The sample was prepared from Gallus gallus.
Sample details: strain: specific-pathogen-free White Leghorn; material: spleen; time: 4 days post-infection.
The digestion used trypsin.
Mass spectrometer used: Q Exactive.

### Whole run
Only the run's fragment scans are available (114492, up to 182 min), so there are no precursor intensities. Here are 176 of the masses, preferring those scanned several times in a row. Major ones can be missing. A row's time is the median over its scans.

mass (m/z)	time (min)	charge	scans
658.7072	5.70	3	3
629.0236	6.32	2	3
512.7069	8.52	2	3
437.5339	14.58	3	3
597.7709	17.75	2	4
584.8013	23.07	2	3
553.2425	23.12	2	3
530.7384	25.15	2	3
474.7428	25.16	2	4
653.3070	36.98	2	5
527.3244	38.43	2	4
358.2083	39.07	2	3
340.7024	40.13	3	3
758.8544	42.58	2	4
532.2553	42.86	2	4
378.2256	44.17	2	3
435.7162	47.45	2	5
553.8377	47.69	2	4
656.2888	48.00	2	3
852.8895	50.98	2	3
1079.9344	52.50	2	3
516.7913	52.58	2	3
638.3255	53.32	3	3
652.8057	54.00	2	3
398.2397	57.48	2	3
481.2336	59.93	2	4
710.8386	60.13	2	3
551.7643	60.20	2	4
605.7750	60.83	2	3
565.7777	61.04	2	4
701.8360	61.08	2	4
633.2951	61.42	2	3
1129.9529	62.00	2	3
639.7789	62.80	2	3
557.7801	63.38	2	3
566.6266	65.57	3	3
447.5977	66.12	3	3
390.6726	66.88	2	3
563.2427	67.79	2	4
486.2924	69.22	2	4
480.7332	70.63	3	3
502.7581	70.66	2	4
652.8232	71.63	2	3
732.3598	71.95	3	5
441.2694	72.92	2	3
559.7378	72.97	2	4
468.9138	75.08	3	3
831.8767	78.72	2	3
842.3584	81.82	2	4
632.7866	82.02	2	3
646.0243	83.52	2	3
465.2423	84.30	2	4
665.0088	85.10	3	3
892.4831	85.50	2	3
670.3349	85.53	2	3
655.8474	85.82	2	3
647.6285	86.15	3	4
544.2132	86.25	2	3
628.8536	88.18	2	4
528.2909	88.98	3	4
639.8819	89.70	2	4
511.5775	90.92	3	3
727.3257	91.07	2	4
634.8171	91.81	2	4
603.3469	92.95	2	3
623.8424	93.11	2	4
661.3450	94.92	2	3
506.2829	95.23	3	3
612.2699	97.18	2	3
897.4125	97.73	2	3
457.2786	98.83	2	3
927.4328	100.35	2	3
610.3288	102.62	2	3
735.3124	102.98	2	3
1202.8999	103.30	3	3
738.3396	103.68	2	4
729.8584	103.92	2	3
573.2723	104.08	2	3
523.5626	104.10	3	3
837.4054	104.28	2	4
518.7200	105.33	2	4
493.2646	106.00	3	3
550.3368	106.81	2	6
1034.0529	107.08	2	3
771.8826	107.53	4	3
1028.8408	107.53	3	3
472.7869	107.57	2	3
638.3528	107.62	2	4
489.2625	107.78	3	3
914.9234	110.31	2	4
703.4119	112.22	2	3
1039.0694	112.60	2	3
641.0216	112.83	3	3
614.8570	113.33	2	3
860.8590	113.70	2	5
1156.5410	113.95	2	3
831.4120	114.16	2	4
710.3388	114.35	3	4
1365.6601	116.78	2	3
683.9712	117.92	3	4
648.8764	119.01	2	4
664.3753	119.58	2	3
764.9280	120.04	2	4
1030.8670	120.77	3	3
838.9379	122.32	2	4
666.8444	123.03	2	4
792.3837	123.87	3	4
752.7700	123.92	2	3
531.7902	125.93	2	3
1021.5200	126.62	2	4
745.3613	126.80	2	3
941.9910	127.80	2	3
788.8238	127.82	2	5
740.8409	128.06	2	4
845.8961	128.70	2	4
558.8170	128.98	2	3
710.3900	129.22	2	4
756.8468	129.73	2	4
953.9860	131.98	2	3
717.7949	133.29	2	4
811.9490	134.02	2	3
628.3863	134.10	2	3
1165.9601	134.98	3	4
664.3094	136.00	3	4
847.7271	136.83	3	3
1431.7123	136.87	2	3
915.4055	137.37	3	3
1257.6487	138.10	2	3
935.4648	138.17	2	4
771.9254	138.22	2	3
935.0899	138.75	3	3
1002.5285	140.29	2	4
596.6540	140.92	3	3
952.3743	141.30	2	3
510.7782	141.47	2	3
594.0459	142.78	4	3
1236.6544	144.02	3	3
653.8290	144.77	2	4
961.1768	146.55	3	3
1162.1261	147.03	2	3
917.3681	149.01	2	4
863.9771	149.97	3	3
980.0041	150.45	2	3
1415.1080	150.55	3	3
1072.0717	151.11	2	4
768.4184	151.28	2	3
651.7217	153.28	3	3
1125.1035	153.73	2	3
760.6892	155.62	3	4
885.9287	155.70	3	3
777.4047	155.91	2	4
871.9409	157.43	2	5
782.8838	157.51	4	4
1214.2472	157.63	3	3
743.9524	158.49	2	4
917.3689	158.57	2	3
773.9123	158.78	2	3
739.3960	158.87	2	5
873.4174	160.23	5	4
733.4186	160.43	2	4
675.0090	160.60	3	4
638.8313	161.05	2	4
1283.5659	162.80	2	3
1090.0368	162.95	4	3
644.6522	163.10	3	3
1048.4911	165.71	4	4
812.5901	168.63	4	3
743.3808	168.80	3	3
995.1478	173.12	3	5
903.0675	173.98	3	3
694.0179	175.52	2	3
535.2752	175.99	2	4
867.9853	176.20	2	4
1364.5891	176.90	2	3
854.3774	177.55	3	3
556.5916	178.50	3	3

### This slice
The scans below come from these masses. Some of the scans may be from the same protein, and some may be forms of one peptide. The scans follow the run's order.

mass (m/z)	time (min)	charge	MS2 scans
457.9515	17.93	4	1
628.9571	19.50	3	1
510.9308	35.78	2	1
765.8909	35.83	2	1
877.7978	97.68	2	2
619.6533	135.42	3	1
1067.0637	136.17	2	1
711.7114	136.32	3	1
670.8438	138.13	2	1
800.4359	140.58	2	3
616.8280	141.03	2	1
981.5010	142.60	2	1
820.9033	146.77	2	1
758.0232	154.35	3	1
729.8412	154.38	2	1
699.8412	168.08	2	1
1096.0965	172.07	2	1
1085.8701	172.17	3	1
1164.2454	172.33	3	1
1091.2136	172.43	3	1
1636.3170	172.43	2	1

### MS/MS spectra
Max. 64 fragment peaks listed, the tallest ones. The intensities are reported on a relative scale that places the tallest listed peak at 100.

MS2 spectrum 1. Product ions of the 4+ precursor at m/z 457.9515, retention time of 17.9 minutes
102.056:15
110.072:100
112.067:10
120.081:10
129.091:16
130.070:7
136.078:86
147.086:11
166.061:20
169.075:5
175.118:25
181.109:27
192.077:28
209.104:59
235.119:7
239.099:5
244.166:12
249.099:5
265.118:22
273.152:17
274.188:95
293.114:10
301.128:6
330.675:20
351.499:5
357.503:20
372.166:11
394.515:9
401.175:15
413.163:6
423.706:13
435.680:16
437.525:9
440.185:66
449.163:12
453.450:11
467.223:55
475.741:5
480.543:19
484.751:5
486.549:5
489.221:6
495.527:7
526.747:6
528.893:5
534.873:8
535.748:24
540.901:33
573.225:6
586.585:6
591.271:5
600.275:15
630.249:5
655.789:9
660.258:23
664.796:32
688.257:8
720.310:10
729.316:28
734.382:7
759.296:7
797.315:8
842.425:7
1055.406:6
Peak labels:
- y1, 175.118
- y2, 274.188
- y5^2, 330.675
- y7^2, 423.706
- y8^2, 467.223
- y9^2, 535.748
- y9^3, 357.503
- y10^2, 600.275
- y11^2, 664.796
- y12^2, 729.316
- y12^3, 486.549
- y13^3, 540.901
- y14^3, 586.585
- b2, 209.104
- b3, 372.166
- b5, 630.249
- b6, 759.296
- y9-H2O^2, 526.747
- y10-H2O^2, 591.271
- y11-H2O^2, 655.789
- y12-H2O^2, 720.310
- a2, 181.109
- precursor-H2O^4, 453.450
- internal-YE-CO, 265.118
- internal-YE, 293.114
- internal-HY, 301.128
- internal-EDR, 401.175
- imm(E), 102.056
- imm(H), 110.072
- imm(Y), 136.078
Best hit: AHYEEEHSGEDRDVR [confident]
Protein: Rabenosyn, RAB effector (RBSN, A0A8V0ZMQ4)

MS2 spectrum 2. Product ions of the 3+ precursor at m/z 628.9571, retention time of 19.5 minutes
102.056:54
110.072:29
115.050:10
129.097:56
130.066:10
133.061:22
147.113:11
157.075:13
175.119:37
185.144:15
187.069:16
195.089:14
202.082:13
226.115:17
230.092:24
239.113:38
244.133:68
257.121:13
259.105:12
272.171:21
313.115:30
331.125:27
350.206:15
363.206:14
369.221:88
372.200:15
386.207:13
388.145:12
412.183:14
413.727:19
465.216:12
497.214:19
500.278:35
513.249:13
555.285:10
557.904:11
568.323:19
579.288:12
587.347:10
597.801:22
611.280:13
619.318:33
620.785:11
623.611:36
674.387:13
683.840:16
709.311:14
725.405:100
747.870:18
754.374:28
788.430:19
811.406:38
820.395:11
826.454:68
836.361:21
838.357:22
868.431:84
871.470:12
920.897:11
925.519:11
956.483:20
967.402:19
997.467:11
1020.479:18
Peak labels:
- y1, 147.113
- y5, 587.347
- y6, 674.387
- y7, 788.430
- y14^2, 836.361
- b6, 709.311
- b7, 838.357
- b8, 967.402
- y7-NH3^2, 386.207
- imm(E), 102.056
- imm(H), 110.072
Best hit: VLHDEDEEENSNTKPK isolated at M+1 [probable]
Protein: M-phase phosphoprotein 6 (MPHOSPH6, A0A8V0XXU2)

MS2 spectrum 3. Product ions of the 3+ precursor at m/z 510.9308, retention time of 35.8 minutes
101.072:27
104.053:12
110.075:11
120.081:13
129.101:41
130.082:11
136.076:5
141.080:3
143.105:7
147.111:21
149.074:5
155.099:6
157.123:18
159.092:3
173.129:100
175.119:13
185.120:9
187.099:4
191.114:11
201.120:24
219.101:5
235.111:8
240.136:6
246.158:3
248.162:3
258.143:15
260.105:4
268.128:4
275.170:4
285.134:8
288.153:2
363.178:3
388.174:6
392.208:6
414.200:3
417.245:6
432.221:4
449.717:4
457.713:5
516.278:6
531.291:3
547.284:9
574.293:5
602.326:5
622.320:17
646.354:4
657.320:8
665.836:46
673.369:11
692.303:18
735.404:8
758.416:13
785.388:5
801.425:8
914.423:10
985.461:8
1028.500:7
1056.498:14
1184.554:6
Peak labels:
- y1, 147.111
- y2, 275.170
- y4, 417.245
- y9^2, 516.278
- y11^2, 622.320
- y12^2, 665.836
- b2, 201.120
- b3, 288.153
- y1-H2O, 129.101
- y2-NH3, 258.143
- y12-NH3^2, 657.320
- b7-H2O^2, 363.178
- a2, 173.129
Best hit: TVSPDRSELEAAQK [probable]
Protein: Karyopherin subunit beta 1 (KPNB1, A0A8V0ZYK5)

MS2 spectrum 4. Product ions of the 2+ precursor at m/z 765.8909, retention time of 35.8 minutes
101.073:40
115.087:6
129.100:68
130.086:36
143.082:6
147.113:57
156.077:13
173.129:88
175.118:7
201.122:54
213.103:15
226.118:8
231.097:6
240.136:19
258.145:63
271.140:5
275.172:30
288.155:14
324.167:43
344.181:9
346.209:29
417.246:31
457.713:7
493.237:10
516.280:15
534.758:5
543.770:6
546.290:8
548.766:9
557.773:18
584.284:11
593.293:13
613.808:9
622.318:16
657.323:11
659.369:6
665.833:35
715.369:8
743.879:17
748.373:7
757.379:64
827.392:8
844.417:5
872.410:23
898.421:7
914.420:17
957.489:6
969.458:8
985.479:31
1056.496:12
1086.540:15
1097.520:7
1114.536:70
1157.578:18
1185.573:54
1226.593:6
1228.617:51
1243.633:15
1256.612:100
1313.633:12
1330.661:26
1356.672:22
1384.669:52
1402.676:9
Same neutral mass as scan 3, in a different charge state and at about the same time. Shared peaks include that scan's b2, b3, y1, y2, y4, y9^2, y11^2 and y12^2.
Peak labels:
- y1, 147.113
- y2, 275.172
- y3, 346.209
- y4, 417.246
- y5, 546.290
- y6, 659.369
- y9^2, 516.280
- y11, 1243.633
- y11^2, 622.318
- y12, 1330.661
- y12^2, 665.833
- y13^2, 715.369
- b2, 201.122
- b3, 288.155
- b8, 872.410
- b10, 1114.536
- b10^2, 557.773
- b11, 1185.573
- b11^2, 593.293
- b12, 1256.612
- b13, 1384.669
- y1-NH3, 130.086
- y2-NH3, 258.145
- y11-NH3, 1226.593
- y11-NH3^2, 613.808
- y12-NH3, 1313.633
- y12-NH3^2, 657.323
- b10-NH3, 1097.520
- b10-H2O^2, 548.766
- b11-H2O^2, 584.284
- a2, 173.129
- a8, 844.417
- a10, 1086.540
- a11, 1157.578
- a12, 1228.617
- a13, 1356.672
- precursor-NH3^2, 757.379
- internal-AA-CO, 115.087
- internal-AA, 143.082
- internal-AAQ, 271.140
Best hit: TVSPDRSELEAAQK [confident]
Protein: Karyopherin subunit beta 1 (KPNB1, A0A8V0ZYK5)

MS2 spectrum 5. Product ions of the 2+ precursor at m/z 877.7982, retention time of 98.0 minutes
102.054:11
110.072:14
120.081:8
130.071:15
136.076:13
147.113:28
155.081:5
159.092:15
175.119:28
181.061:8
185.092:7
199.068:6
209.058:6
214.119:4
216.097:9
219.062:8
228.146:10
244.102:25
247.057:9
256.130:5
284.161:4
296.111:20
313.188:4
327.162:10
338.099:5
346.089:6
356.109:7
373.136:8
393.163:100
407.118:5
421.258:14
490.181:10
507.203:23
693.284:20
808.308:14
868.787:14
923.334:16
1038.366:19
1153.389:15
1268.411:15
Peak labels:
- y1, 147.113
- y2, 296.111
- y3, 393.163
- y4, 507.203
- y5, 693.284
- y6, 808.308
- y7, 923.334
- y8, 1038.366
- y9, 1153.389
- y10, 1268.411
- b3, 373.136
- y4-NH3, 490.181
- b3-NH3, 356.109
- a2, 216.097
- precursor-H2O^2, 868.787
- internal-PC[Methylthio]-CO, 219.062
- internal-PC[Methylthio], 247.057
- internal-DDD, 346.089
- imm(E), 102.054
- imm(W), 159.092
Best hit: QDENDDDDDWNPC[Methylthio]K [confident]
Protein: Karyopherin subunit beta 1 (KPNB1, A0A8V0ZYK5)

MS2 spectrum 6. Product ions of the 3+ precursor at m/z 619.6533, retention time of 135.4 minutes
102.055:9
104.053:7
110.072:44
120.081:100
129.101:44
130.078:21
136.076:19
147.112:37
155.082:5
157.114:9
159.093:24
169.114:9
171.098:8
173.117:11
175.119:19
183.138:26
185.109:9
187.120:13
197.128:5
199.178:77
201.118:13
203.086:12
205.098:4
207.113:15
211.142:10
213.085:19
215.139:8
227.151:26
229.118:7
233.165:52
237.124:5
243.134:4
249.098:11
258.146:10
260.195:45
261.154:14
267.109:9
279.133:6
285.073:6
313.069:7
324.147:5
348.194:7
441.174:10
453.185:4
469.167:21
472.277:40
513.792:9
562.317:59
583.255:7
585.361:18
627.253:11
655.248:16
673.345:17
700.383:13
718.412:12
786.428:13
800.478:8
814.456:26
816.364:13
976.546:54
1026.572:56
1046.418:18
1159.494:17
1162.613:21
Peak labels:
- y1, 147.112
- y2, 260.195
- y4, 472.277
- y5, 585.361
- y6, 700.383
- y8, 976.546
- y9, 1162.613
- y1-H2O, 129.101
- a2, 199.178
- internal-EHW, 453.185
- internal-SDEH, 469.167
- imm(E), 102.055
- imm(H), 110.072
- imm(Y), 136.076
- imm(W), 159.093
Best hit: IISDEHWYLDLPDLK [confident]
Protein: M-phase phosphoprotein 6 (MPHOSPH6, A0A8V0XXU2)

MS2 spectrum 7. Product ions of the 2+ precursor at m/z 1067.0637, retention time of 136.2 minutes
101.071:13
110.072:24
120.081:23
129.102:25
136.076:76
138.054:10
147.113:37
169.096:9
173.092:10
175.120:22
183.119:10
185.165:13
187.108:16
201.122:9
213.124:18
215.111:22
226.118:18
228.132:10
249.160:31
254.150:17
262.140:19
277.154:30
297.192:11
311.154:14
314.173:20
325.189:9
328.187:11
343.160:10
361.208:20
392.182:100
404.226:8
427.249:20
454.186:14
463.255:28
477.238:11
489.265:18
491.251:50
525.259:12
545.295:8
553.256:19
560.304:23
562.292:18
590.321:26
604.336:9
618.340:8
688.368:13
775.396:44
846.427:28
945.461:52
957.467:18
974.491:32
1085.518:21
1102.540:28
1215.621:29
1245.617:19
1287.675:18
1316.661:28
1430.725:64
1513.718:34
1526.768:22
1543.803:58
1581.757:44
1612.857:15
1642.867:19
Peak labels:
- y1, 147.113
- y2, 262.140
- y3, 361.208
- y4, 489.265
- y5, 560.304
- y6, 688.368
- y7, 775.396
- y8, 846.427
- y9, 974.491
- y10, 1102.540
- y11, 1215.621
- y12, 1316.661
- y13, 1430.725
- y14, 1543.803
- y15, 1642.867
- b2, 277.154
- b3, 392.182
- b4, 491.251
- b5, 590.321
- b11, 1287.675
- y1-H2O, 129.102
- y9-NH3, 957.467
- y10-NH3, 1085.518
- y14-NH3, 1526.768
- a2, 249.160
- a4, 463.255
- internal-LN, 228.132
- internal-DVV, 314.173
- internal-LDV, 328.187
- internal-QVD, 343.160
- imm(Q), 101.071
- imm(Y), 136.076
Best hit: YLDVVLNTLQQASQAQVDK [confident]
Protein: Karyopherin subunit beta 1 (KPNB1, A0A8V0ZYK5)

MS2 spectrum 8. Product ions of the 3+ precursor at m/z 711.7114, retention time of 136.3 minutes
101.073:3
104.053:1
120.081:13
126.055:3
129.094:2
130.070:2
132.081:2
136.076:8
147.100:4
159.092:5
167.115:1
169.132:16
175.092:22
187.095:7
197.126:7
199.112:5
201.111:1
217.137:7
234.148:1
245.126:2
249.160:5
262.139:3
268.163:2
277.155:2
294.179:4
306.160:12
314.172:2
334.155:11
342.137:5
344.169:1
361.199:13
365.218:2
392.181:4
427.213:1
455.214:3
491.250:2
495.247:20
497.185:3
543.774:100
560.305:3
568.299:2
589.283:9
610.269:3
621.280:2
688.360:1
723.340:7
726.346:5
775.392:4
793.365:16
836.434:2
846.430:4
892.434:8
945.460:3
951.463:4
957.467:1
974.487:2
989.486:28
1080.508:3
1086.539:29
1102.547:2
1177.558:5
Same neutral mass as scan 7, in a different charge state and at about the same time. Recurring here: scan 7's b4, y2, y5, y6, y7, y8, y9 and y10.
Peak labels:
- y2, 262.139
- y5, 560.305
- y6, 688.360
- y7, 775.392
- y8, 846.430
- y9, 974.487
- y10, 1102.547
- b2, 277.155
- b3, 392.181
- b4, 491.250
- y9-NH3, 957.467
- a2, 249.160
- imm(Y), 136.076
Best hit: YLDVVLNTLQQASQAQVDK [probable]
Protein: Karyopherin subunit beta 1 (KPNB1, A0A8V0ZYK5)
Further peaks fit a co-eluting peptide: FWPPVATMEWR [z=2] - b2 334.155, y2 361.199, y4 621.280, y6 793.365, y7 892.434, y8 989.486, y9 1086.539

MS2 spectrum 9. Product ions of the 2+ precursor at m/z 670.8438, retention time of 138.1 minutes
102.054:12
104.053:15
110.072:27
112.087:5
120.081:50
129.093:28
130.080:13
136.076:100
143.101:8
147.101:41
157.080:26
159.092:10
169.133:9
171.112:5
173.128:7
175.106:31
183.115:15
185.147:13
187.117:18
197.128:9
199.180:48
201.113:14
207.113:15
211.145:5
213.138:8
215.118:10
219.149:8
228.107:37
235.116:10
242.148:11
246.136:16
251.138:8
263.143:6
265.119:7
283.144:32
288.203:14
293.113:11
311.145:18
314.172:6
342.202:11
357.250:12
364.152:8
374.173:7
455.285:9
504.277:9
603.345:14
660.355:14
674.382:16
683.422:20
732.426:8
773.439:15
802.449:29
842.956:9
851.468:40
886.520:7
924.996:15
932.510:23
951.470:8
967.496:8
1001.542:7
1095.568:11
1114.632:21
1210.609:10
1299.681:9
Peak labels:
- y6, 732.426
- y8, 932.510
- y9, 1095.568
- imm(E), 102.054
- imm(M), 104.053
- imm(Y), 136.076
Best hit: SSAYEALMEIVK [probable]
Protein: Karyopherin subunit beta 1 (KPNB1, A0A8V0ZYK5)

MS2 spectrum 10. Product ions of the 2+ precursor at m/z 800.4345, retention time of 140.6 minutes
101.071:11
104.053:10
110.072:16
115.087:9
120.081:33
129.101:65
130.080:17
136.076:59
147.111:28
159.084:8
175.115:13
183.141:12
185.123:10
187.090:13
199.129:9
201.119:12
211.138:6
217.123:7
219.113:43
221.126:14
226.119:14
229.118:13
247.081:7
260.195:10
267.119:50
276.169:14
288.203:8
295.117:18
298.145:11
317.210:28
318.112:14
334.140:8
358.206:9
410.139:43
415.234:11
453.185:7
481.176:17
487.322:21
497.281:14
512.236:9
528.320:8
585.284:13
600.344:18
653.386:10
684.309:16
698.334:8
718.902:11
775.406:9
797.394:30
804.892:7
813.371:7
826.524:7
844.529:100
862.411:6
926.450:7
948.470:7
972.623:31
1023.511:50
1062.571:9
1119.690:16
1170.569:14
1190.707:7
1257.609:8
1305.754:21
Peak labels:
- y1, 147.111
- y2, 260.195
- y5, 487.322
- y8, 844.529
- y9, 972.623
- y10, 1119.690
- y11, 1190.707
- y12, 1305.754
- y12^2, 653.386
- y13^2, 718.902
- b3, 410.139
- b4, 481.176
- b10, 1170.569
- y1-H2O, 129.101
- a2, 267.119
- internal-AF, 219.113
- internal-FK, 276.169
- internal-MDA, 318.112
- internal-DAF, 334.140
- internal-PFLG, 415.234
- internal-PFLGI, 528.320
- imm(M), 104.053
- imm(F), 120.081
- imm(Y), 136.076
Best hit: YMDAFKPFLGIGLK [confident]
Protein: Karyopherin subunit beta 1 (KPNB1, A0A8V0ZYK5)

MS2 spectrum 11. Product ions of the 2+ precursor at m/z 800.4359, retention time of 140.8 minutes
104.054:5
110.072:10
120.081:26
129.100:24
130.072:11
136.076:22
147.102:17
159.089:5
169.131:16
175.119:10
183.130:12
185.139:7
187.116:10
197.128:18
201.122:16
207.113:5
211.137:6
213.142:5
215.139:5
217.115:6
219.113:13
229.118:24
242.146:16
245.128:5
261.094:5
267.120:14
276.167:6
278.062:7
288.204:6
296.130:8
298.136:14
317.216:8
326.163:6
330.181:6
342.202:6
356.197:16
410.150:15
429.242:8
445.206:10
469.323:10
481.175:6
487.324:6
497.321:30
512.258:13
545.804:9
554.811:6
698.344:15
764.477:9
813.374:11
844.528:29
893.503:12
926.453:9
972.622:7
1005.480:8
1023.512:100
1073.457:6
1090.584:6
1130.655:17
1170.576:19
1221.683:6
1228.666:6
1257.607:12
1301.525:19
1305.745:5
The same precursor as scan 10 and at about the same time. Shared peaks include that scan's b4, b10, y5, y8, y9 and y12.
Peak labels:
- y3, 317.216
- y5, 487.324
- y8, 844.528
- y9, 972.622
- y12, 1305.745
- b4, 481.175
- b10, 1170.576
- a2, 267.120
- imm(M), 104.054
- imm(F), 120.081
- imm(Y), 136.076
Best hit: YMDAFKPFLGIGLK [confident]
Protein: Karyopherin subunit beta 1 (KPNB1, A0A8V0ZYK5)

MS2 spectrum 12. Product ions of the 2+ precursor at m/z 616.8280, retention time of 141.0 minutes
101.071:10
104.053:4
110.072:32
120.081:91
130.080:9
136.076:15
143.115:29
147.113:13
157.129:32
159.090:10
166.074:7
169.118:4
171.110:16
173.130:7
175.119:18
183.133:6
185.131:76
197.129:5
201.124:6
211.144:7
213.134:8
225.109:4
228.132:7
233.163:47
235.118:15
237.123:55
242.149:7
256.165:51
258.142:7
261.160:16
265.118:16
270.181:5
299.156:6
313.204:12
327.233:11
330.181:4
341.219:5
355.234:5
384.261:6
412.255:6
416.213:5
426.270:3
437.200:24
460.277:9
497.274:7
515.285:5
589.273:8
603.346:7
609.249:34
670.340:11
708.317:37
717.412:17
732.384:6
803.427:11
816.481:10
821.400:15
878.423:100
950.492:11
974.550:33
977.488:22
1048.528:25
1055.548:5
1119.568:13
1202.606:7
Peak labels:
- y1, 175.119
- y3, 437.200
- y5, 609.249
- y6, 708.317
- y7, 821.400
- y8, 878.423
- y9, 977.488
- y10, 1048.528
- y11, 1119.568
- b2, 185.131
- b3, 256.165
- b4, 355.234
- b5, 412.255
- a5, 384.261
- internal-AVG, 228.132
- internal-AAV, 242.149
- internal-VGL, 270.181
- internal-AVGL, 341.219
Best hit: LAAVGLVGDLC[Methylthio]R [confident]
Protein: Karyopherin subunit beta 1 (KPNB1, A0A8V0ZYK5)

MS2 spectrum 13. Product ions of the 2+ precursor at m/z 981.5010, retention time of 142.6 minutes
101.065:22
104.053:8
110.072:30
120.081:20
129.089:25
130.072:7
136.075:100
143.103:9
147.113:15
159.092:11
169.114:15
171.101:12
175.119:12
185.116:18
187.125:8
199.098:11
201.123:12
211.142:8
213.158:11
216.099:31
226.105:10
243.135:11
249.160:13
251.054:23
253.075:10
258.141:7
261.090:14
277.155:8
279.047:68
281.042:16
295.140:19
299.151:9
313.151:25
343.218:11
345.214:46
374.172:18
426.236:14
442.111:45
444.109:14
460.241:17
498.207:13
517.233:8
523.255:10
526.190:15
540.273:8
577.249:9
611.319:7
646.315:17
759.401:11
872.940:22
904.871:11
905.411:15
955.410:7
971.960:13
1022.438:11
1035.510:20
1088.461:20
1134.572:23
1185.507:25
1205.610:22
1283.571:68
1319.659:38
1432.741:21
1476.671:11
Peak labels:
- y1, 147.113
- y3, 345.214
- y4, 460.241
- y5, 646.315
- y6, 759.401
- y8, 1035.510
- y9, 1134.572
- y10, 1205.610
- y11, 1319.659
- y12, 1432.741
- y15^2, 872.940
- b2, 216.099
- b3, 313.151
- b3-H2O, 295.140
- internal-PSQL, 426.236
- internal-PSQLN, 540.273
- imm(F), 120.081
- imm(W), 159.092
Best hit: TNPSQLNAVEFLWDPTK isolated at M+2 [confident]
Protein: Upstream-binding protein 1 (UBP1, A0A8V0Z6F2)

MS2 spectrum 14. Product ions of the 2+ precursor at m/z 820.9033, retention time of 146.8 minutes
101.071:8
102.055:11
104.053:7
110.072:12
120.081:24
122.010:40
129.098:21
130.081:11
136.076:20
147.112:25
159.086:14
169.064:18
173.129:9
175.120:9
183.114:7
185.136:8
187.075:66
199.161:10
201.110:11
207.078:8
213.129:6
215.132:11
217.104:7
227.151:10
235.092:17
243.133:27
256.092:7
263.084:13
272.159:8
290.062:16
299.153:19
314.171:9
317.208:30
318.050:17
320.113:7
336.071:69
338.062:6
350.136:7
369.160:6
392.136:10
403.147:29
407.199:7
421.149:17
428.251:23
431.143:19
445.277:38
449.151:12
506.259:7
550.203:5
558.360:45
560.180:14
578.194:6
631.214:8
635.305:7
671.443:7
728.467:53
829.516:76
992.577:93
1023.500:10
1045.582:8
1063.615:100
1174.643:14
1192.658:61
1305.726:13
Peak labels:
- y1, 147.112
- y4, 445.277
- y5, 558.360
- y6, 671.443
- y7, 728.467
- y8, 829.516
- y9, 992.577
- y10, 1063.615
- y11, 1192.658
- b3, 336.071
- b4, 449.151
- b5, 578.194
- y4-NH3, 428.251
- y11-H2O, 1174.643
- b4-H2O, 431.143
- b5-H2O, 560.180
- b6-H2O, 631.214
- a1, 102.055
- a5, 550.203
- internal-LE, 243.133
- internal-TGI, 272.159
- internal-LEA, 314.171
- imm(Q), 101.071
- imm(Y), 136.076
Best hit: EGC[Methylthio]LEAYTGIIQGLK [confident]
Protein: Karyopherin subunit beta 1 (KPNB1, A0A8V0ZYK5)

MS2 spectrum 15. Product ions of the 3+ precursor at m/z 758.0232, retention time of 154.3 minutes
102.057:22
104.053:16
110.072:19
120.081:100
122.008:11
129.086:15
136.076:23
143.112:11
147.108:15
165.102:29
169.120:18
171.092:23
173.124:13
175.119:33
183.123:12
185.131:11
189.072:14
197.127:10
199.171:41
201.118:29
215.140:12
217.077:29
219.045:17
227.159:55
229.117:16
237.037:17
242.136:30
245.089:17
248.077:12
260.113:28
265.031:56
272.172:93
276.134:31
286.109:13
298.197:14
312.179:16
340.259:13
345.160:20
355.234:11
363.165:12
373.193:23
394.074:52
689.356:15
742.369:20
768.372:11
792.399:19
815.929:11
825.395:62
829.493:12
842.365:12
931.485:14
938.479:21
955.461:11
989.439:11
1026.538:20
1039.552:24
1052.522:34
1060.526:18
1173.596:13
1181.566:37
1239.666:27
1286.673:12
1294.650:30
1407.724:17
Peak labels:
- y1, 175.119
- y2, 312.179
- y6, 768.372
- y7, 825.395
- y8, 938.479
- y9, 1052.522
- y10, 1181.566
- y11, 1294.650
- y12, 1407.724
- b2, 265.031
- b3, 394.074
- y14-H2O^2, 815.929
- y16-NH3^2, 931.485
- a1, 122.008
- a2, 237.037
- internal-LLL, 340.259
- internal-QLL, 355.234
- internal-MQL, 373.193
- imm(M), 104.053
- imm(H), 110.072
Best hit: C[Methylthio]DEVMQLLLENLGNENVHR [confident]
Protein: Karyopherin subunit beta 1 (KPNB1, A0A8V0ZYK5)

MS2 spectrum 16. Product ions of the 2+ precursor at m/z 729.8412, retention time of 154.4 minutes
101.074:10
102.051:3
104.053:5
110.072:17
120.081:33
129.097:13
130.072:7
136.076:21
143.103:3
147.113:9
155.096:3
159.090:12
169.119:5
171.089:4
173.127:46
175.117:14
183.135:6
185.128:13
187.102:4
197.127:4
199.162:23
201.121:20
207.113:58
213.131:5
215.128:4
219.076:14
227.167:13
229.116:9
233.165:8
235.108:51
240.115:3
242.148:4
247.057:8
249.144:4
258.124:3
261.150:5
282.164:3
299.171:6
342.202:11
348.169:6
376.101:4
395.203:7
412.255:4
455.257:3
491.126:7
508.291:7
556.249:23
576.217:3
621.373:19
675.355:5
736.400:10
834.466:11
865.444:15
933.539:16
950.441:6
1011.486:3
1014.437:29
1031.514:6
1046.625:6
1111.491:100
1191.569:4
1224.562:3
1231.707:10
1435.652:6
Peak labels:
- y1, 175.117
- y3, 395.203
- y4, 508.291
- y5, 621.373
- y6, 736.400
- y7, 865.444
- y8, 1014.437
- y9, 1111.491
- y9^2, 556.249
- b2, 235.108
- a2, 207.113
- internal-DL-CO, 201.121
- internal-DL, 229.116
- internal-PC[Methylthio], 247.057
- internal-DLL, 342.202
- internal-PC[Methylthio]E, 376.101
- internal-PC[Methylthio]ED, 491.126
- imm(F), 120.081
- imm(Y), 136.076
Best hit: SFIPC[Methylthio]EDLLYGR [confident]
Protein: M-phase phosphoprotein 6 (MPHOSPH6, A0A8V0XXU2)

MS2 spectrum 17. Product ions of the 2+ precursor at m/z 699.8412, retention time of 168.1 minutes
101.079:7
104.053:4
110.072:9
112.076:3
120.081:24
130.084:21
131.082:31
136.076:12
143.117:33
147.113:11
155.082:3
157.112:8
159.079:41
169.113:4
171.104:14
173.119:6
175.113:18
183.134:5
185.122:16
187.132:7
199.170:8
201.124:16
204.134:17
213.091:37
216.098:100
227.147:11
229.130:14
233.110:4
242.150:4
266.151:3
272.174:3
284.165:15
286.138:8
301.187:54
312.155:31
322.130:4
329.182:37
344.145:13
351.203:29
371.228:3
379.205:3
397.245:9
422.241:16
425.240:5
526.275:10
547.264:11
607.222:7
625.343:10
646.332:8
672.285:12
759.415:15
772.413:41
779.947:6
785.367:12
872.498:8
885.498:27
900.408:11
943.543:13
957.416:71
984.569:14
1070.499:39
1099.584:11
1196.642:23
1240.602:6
Peak labels:
- y1, 147.113
- y2, 204.134
- y3, 351.203
- y4, 422.241
- y6, 672.285
- y7, 785.367
- y9, 957.416
- y10, 1070.499
- y12, 1240.602
- b2, 159.079
- b3, 216.098
- b4, 329.182
- a2, 131.082
- a4, 301.187
- internal-AGL, 242.150
- internal-IGD, 286.138
- imm(F), 120.081
Best hit: SAGLIGDLC[Methylthio]TAFGK [confident]
Protein: Karyopherin subunit beta 1 (KPNB1, A0A8V0ZYK5)

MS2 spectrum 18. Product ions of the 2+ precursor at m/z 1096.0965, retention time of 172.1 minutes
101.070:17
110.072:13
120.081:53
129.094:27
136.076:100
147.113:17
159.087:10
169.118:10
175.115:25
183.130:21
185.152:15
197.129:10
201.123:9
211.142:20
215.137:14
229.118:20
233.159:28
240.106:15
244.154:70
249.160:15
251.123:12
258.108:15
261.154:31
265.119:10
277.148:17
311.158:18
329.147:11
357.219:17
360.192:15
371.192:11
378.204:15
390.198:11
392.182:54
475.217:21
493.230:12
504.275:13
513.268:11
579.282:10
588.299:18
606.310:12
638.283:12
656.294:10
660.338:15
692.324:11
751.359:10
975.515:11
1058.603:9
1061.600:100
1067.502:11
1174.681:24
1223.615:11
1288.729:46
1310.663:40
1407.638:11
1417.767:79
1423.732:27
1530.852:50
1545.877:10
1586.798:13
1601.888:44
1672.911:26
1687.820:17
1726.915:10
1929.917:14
Peak labels:
- y4, 504.275
- y9, 1061.600
- y10, 1174.681
- y11, 1288.729
- y12, 1417.767
- y13, 1530.852
- y14, 1601.888
- y15, 1672.911
- b3, 390.198
- b6, 660.338
- y3-H2O, 357.219
- b12-NH3, 1310.663
- internal-EQA, 329.147
- internal-LEQ, 371.192
- imm(Q), 101.070
- imm(F), 120.081
Best hit: FLEQAAIENLPTFLVELSR isolated at M+1 [confident]
Protein: Karyopherin subunit beta 1 (KPNB1, A0A8V0ZYK5)

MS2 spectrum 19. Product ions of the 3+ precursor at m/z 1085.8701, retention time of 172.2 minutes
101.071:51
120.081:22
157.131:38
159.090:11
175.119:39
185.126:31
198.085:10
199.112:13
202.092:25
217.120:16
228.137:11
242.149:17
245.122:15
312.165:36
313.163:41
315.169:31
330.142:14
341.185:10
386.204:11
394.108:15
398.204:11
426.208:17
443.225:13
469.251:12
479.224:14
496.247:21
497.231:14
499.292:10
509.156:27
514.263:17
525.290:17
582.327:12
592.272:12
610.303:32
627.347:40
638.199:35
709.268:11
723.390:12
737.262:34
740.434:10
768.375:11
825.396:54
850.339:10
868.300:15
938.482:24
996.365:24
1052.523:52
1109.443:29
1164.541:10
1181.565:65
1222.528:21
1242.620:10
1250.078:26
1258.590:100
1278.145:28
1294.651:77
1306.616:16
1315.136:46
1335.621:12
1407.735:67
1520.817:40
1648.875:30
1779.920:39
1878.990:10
Relative to scan 15, the neutral mass is about 983.54 Da heavier. Shared peaks include that scan's y1, y6, y7, y8, y9, y10, y11 and y12.
Peak labels:
- y1, 175.119
- y4, 525.290
- y6, 768.375
- y7, 825.396
- y8, 938.482
- y9, 1052.523
- y10, 1181.565
- y11, 1294.651
- y12, 1407.735
- y13, 1520.817
- y14, 1648.875
- y15, 1779.920
- y16, 1878.990
- y21^2, 1258.590
- y22^2, 1315.136
- b2, 185.126
- b5, 514.263
- b6, 627.347
- b7, 740.434
- y10-NH3, 1164.541
- y21-NH3^2, 1250.078
- y22-NH3^2, 1306.616
- b5-H2O, 496.247
- b5-NH3, 497.231
- a2, 157.131
- internal-NI, 228.137
- internal-LQ, 242.149
- internal-QSN, 330.142
- internal-LQSN, 443.225
- internal-PFC[Methylthio]D, 509.156
- internal-PFC[Methylthio]DE, 638.199
- internal-PFC[Methylthio]DEV, 737.262
- imm(Q), 101.071
- imm(F), 120.081
Best hit: ALQSNILPFC[Methylthio]DEVMQLLLENLGNENVHR [confident]
Protein: Karyopherin subunit beta 1 (KPNB1, A0A8V0ZYK5)

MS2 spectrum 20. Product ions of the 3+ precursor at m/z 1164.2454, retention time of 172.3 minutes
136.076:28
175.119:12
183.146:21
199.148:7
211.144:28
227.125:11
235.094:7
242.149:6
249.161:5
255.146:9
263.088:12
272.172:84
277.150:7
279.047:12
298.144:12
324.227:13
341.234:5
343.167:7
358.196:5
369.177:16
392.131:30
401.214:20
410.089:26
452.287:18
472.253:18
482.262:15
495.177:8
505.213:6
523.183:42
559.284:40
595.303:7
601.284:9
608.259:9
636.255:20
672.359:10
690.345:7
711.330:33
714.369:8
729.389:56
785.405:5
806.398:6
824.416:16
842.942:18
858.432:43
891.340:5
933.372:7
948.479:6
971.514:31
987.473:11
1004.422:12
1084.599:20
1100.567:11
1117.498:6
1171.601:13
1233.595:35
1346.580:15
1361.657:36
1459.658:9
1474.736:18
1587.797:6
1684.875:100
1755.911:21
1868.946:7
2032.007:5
Peak labels:
- y1, 175.119
- y2, 272.172
- y3, 401.214
- y4, 472.253
- y5, 559.284
- y7, 729.389
- y8, 858.432
- y9, 971.514
- y10, 1084.599
- y11, 1233.595
- y12, 1361.657
- y13, 1474.736
- y15, 1684.875
- y15^2, 842.942
- y16, 1755.911
- b2, 263.088
- b3, 392.131
- b5, 636.255
- b9, 1004.422
- b10, 1117.498
- b12, 1346.580
- b13, 1459.658
- y2-NH3, 255.146
- y14-H2O^2, 785.405
- a2, 235.094
- a5, 608.259
- internal-LP, 211.144
- internal-LQ, 242.149
- internal-C[Methylthio]E, 279.047
- internal-PLL, 324.227
- internal-PEAA, 369.177
- internal-C[Methylthio]EM, 410.089
- internal-PLLQ, 452.287
- internal-PEAAI, 482.262
- internal-C[Methylthio]LIE, 505.213
- internal-PLLQC[Methylthio], 601.284
- internal-PLLQC[Methylthio]L, 714.369
- imm(Y), 136.076
Best hit: IC[Methylthio]EMLPEAAINDIYLAPLLQC[Methylthio]LIEGLSAEPR [confident]
Protein: Karyopherin subunit beta 1 (KPNB1, A0A8V0ZYK5)

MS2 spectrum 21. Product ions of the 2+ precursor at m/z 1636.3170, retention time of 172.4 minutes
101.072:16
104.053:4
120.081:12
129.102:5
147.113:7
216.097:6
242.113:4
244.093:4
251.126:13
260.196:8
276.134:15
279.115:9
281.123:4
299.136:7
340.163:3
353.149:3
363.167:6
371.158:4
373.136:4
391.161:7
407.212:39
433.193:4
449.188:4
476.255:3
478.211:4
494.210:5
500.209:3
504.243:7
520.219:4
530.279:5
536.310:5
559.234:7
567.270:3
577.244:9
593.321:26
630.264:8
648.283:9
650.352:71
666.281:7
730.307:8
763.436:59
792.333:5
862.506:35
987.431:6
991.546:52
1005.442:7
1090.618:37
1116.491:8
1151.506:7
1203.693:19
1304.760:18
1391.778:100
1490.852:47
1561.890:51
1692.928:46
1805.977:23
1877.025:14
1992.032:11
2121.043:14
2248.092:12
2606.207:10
Peak labels:
- y1, 147.113
- y2, 260.196
- y4, 536.310
- y5, 593.321
- y6, 650.352
- y7, 763.436
- y8, 862.506
- y9, 991.546
- y10, 1090.618
- y11, 1203.693
- y12, 1304.760
- y13, 1391.778
- y14, 1490.852
- y15, 1561.890
- y16, 1692.928
- y17, 1805.977
- y18, 1877.025
- b2, 279.115
- b4, 494.210
- b6, 666.281
- b12, 1151.506
- y1-H2O, 129.102
- b5-H2O, 577.244
- b6-H2O, 648.283
- b8-H2O, 792.333
- b11-H2O, 1005.442
- a2, 251.126
- internal-QS, 216.097
- internal-GGE, 244.093
- internal-FQ, 276.134
- internal-FQS, 363.167
- internal-QED, 373.136
- internal-GGEF, 391.161
- imm(Q), 101.072
- imm(M), 104.053
- imm(F), 120.081
Best hit: MFQSTAGSGGVQEDALMAVSTLVEVLGGEFLK [confident]
Protein: Karyopherin subunit beta 1 (KPNB1, A0A8V0ZYK5)

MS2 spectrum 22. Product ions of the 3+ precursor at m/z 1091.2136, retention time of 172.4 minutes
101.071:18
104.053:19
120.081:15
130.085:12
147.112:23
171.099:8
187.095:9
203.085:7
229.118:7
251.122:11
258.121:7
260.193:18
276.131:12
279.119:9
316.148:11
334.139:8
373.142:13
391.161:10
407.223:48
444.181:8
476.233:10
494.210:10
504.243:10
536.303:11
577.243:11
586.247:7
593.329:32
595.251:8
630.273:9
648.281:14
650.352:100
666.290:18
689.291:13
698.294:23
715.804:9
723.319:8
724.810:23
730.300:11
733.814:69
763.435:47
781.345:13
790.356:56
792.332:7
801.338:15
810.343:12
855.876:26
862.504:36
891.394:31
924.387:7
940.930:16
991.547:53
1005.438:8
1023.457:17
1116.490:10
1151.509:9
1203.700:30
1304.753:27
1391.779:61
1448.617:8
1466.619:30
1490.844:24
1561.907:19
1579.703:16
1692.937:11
The same neutral mass as scan 21, in a different charge state and at about the same time. The peaks in common include scan 21's y8, y9, y11, y12, y13, y14, y15 and y16.
Peak labels:
- y1, 147.112
- y2, 260.193
- y4, 536.303
- y5, 593.329
- y6, 650.352
- y7, 763.435
- y8, 862.504
- y9, 991.547
- y11, 1203.700
- y12, 1304.753
- y13, 1391.779
- y14, 1490.844
- y15, 1561.907
- y16, 1692.937
- b2, 279.119
- b4, 494.210
- b5, 595.251
- b6, 666.290
- b7, 723.319
- b8, 810.343
- b10, 924.387
- b11, 1023.457
- b12, 1151.509
- b15, 1466.619
- b16, 1579.703
- y1-NH3, 130.085
- b5-H2O, 577.243
- b6-H2O, 648.281
- b8-H2O, 792.332
- b11-H2O, 1005.438
- b15-H2O, 1448.617
- a2, 251.122
- internal-MA, 203.085
- internal-VE, 229.118
- internal-GEF, 334.139
- internal-GGEF, 391.161
- imm(Q), 101.071
- imm(M), 104.053
- imm(F), 120.081
Best hit: MFQSTAGSGGVQEDALMAVSTLVEVLGGEFLK [confident]
Protein: Karyopherin subunit beta 1 (KPNB1, A0A8V0ZYK5)

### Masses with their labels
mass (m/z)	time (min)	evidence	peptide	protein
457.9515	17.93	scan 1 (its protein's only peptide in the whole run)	AHYEEEHSGEDRDVR	RBSN (rests on one peptide)
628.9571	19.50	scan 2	VLHDEDEEENSNTKPK isolated at M+1	MPHOSPH6
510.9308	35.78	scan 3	TVSPDRSELEAAQK	KPNB1
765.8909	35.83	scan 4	TVSPDRSELEAAQK	KPNB1
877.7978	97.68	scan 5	QDENDDDDDWNPC[Methylthio]K	KPNB1
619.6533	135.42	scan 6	IISDEHWYLDLPDLK	MPHOSPH6
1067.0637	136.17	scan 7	YLDVVLNTLQQASQAQVDK	KPNB1
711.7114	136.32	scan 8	YLDVVLNTLQQASQAQVDK	KPNB1
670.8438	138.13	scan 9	SSAYEALMEIVK	KPNB1
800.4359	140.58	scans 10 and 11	YMDAFKPFLGIGLK	KPNB1
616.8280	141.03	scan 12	LAAVGLVGDLC[Methylthio]R	KPNB1
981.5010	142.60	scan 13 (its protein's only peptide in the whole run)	TNPSQLNAVEFLWDPTK isolated at M+2	UBP1 (rests on one peptide)
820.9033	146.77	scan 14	EGC[Methylthio]LEAYTGIIQGLK	KPNB1
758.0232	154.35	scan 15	C[Methylthio]DEVMQLLLENLGNENVHR	KPNB1
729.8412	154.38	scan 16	SFIPC[Methylthio]EDLLYGR	MPHOSPH6
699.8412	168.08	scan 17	SAGLIGDLC[Methylthio]TAFGK	KPNB1
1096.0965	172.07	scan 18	FLEQAAIENLPTFLVELSR isolated at M+1	KPNB1
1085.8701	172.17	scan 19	ALQSNILPFC[Methylthio]DEVMQLLLENLGNENVHR	KPNB1
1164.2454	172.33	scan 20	IC[Methylthio]EMLPEAAINDIYLAPLLQC[Methylthio]LIEGLSAEPR	KPNB1
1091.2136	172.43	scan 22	MFQSTAGSGGVQEDALMAVSTLVEVLGGEFLK	KPNB1
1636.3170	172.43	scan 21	MFQSTAGSGGVQEDALMAVSTLVEVLGGEFLK	KPNB1

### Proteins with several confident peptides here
- Scans 2, 6 and 16: 3 peptides of M-phase phosphoprotein 6 (MPHOSPH6, A0A8V0XXU2). These scans cover residues 112-126, 137-148 and 212-227 of its 238 residues.
- Scans 3, 4, 5, 7, 8, 9, 10, 11, 12, 14, 15, 17, 18, 19, 20, 21 and 22: 13 peptides of Karyopherin subunit beta 1 (KPNB1, A0A8V0ZYK5). These scans cover residues 10-42, 333-346, 435-465, 526-537, 614-659, 668-707, 731-749, 763-777 and 818-831 of its 877 residues.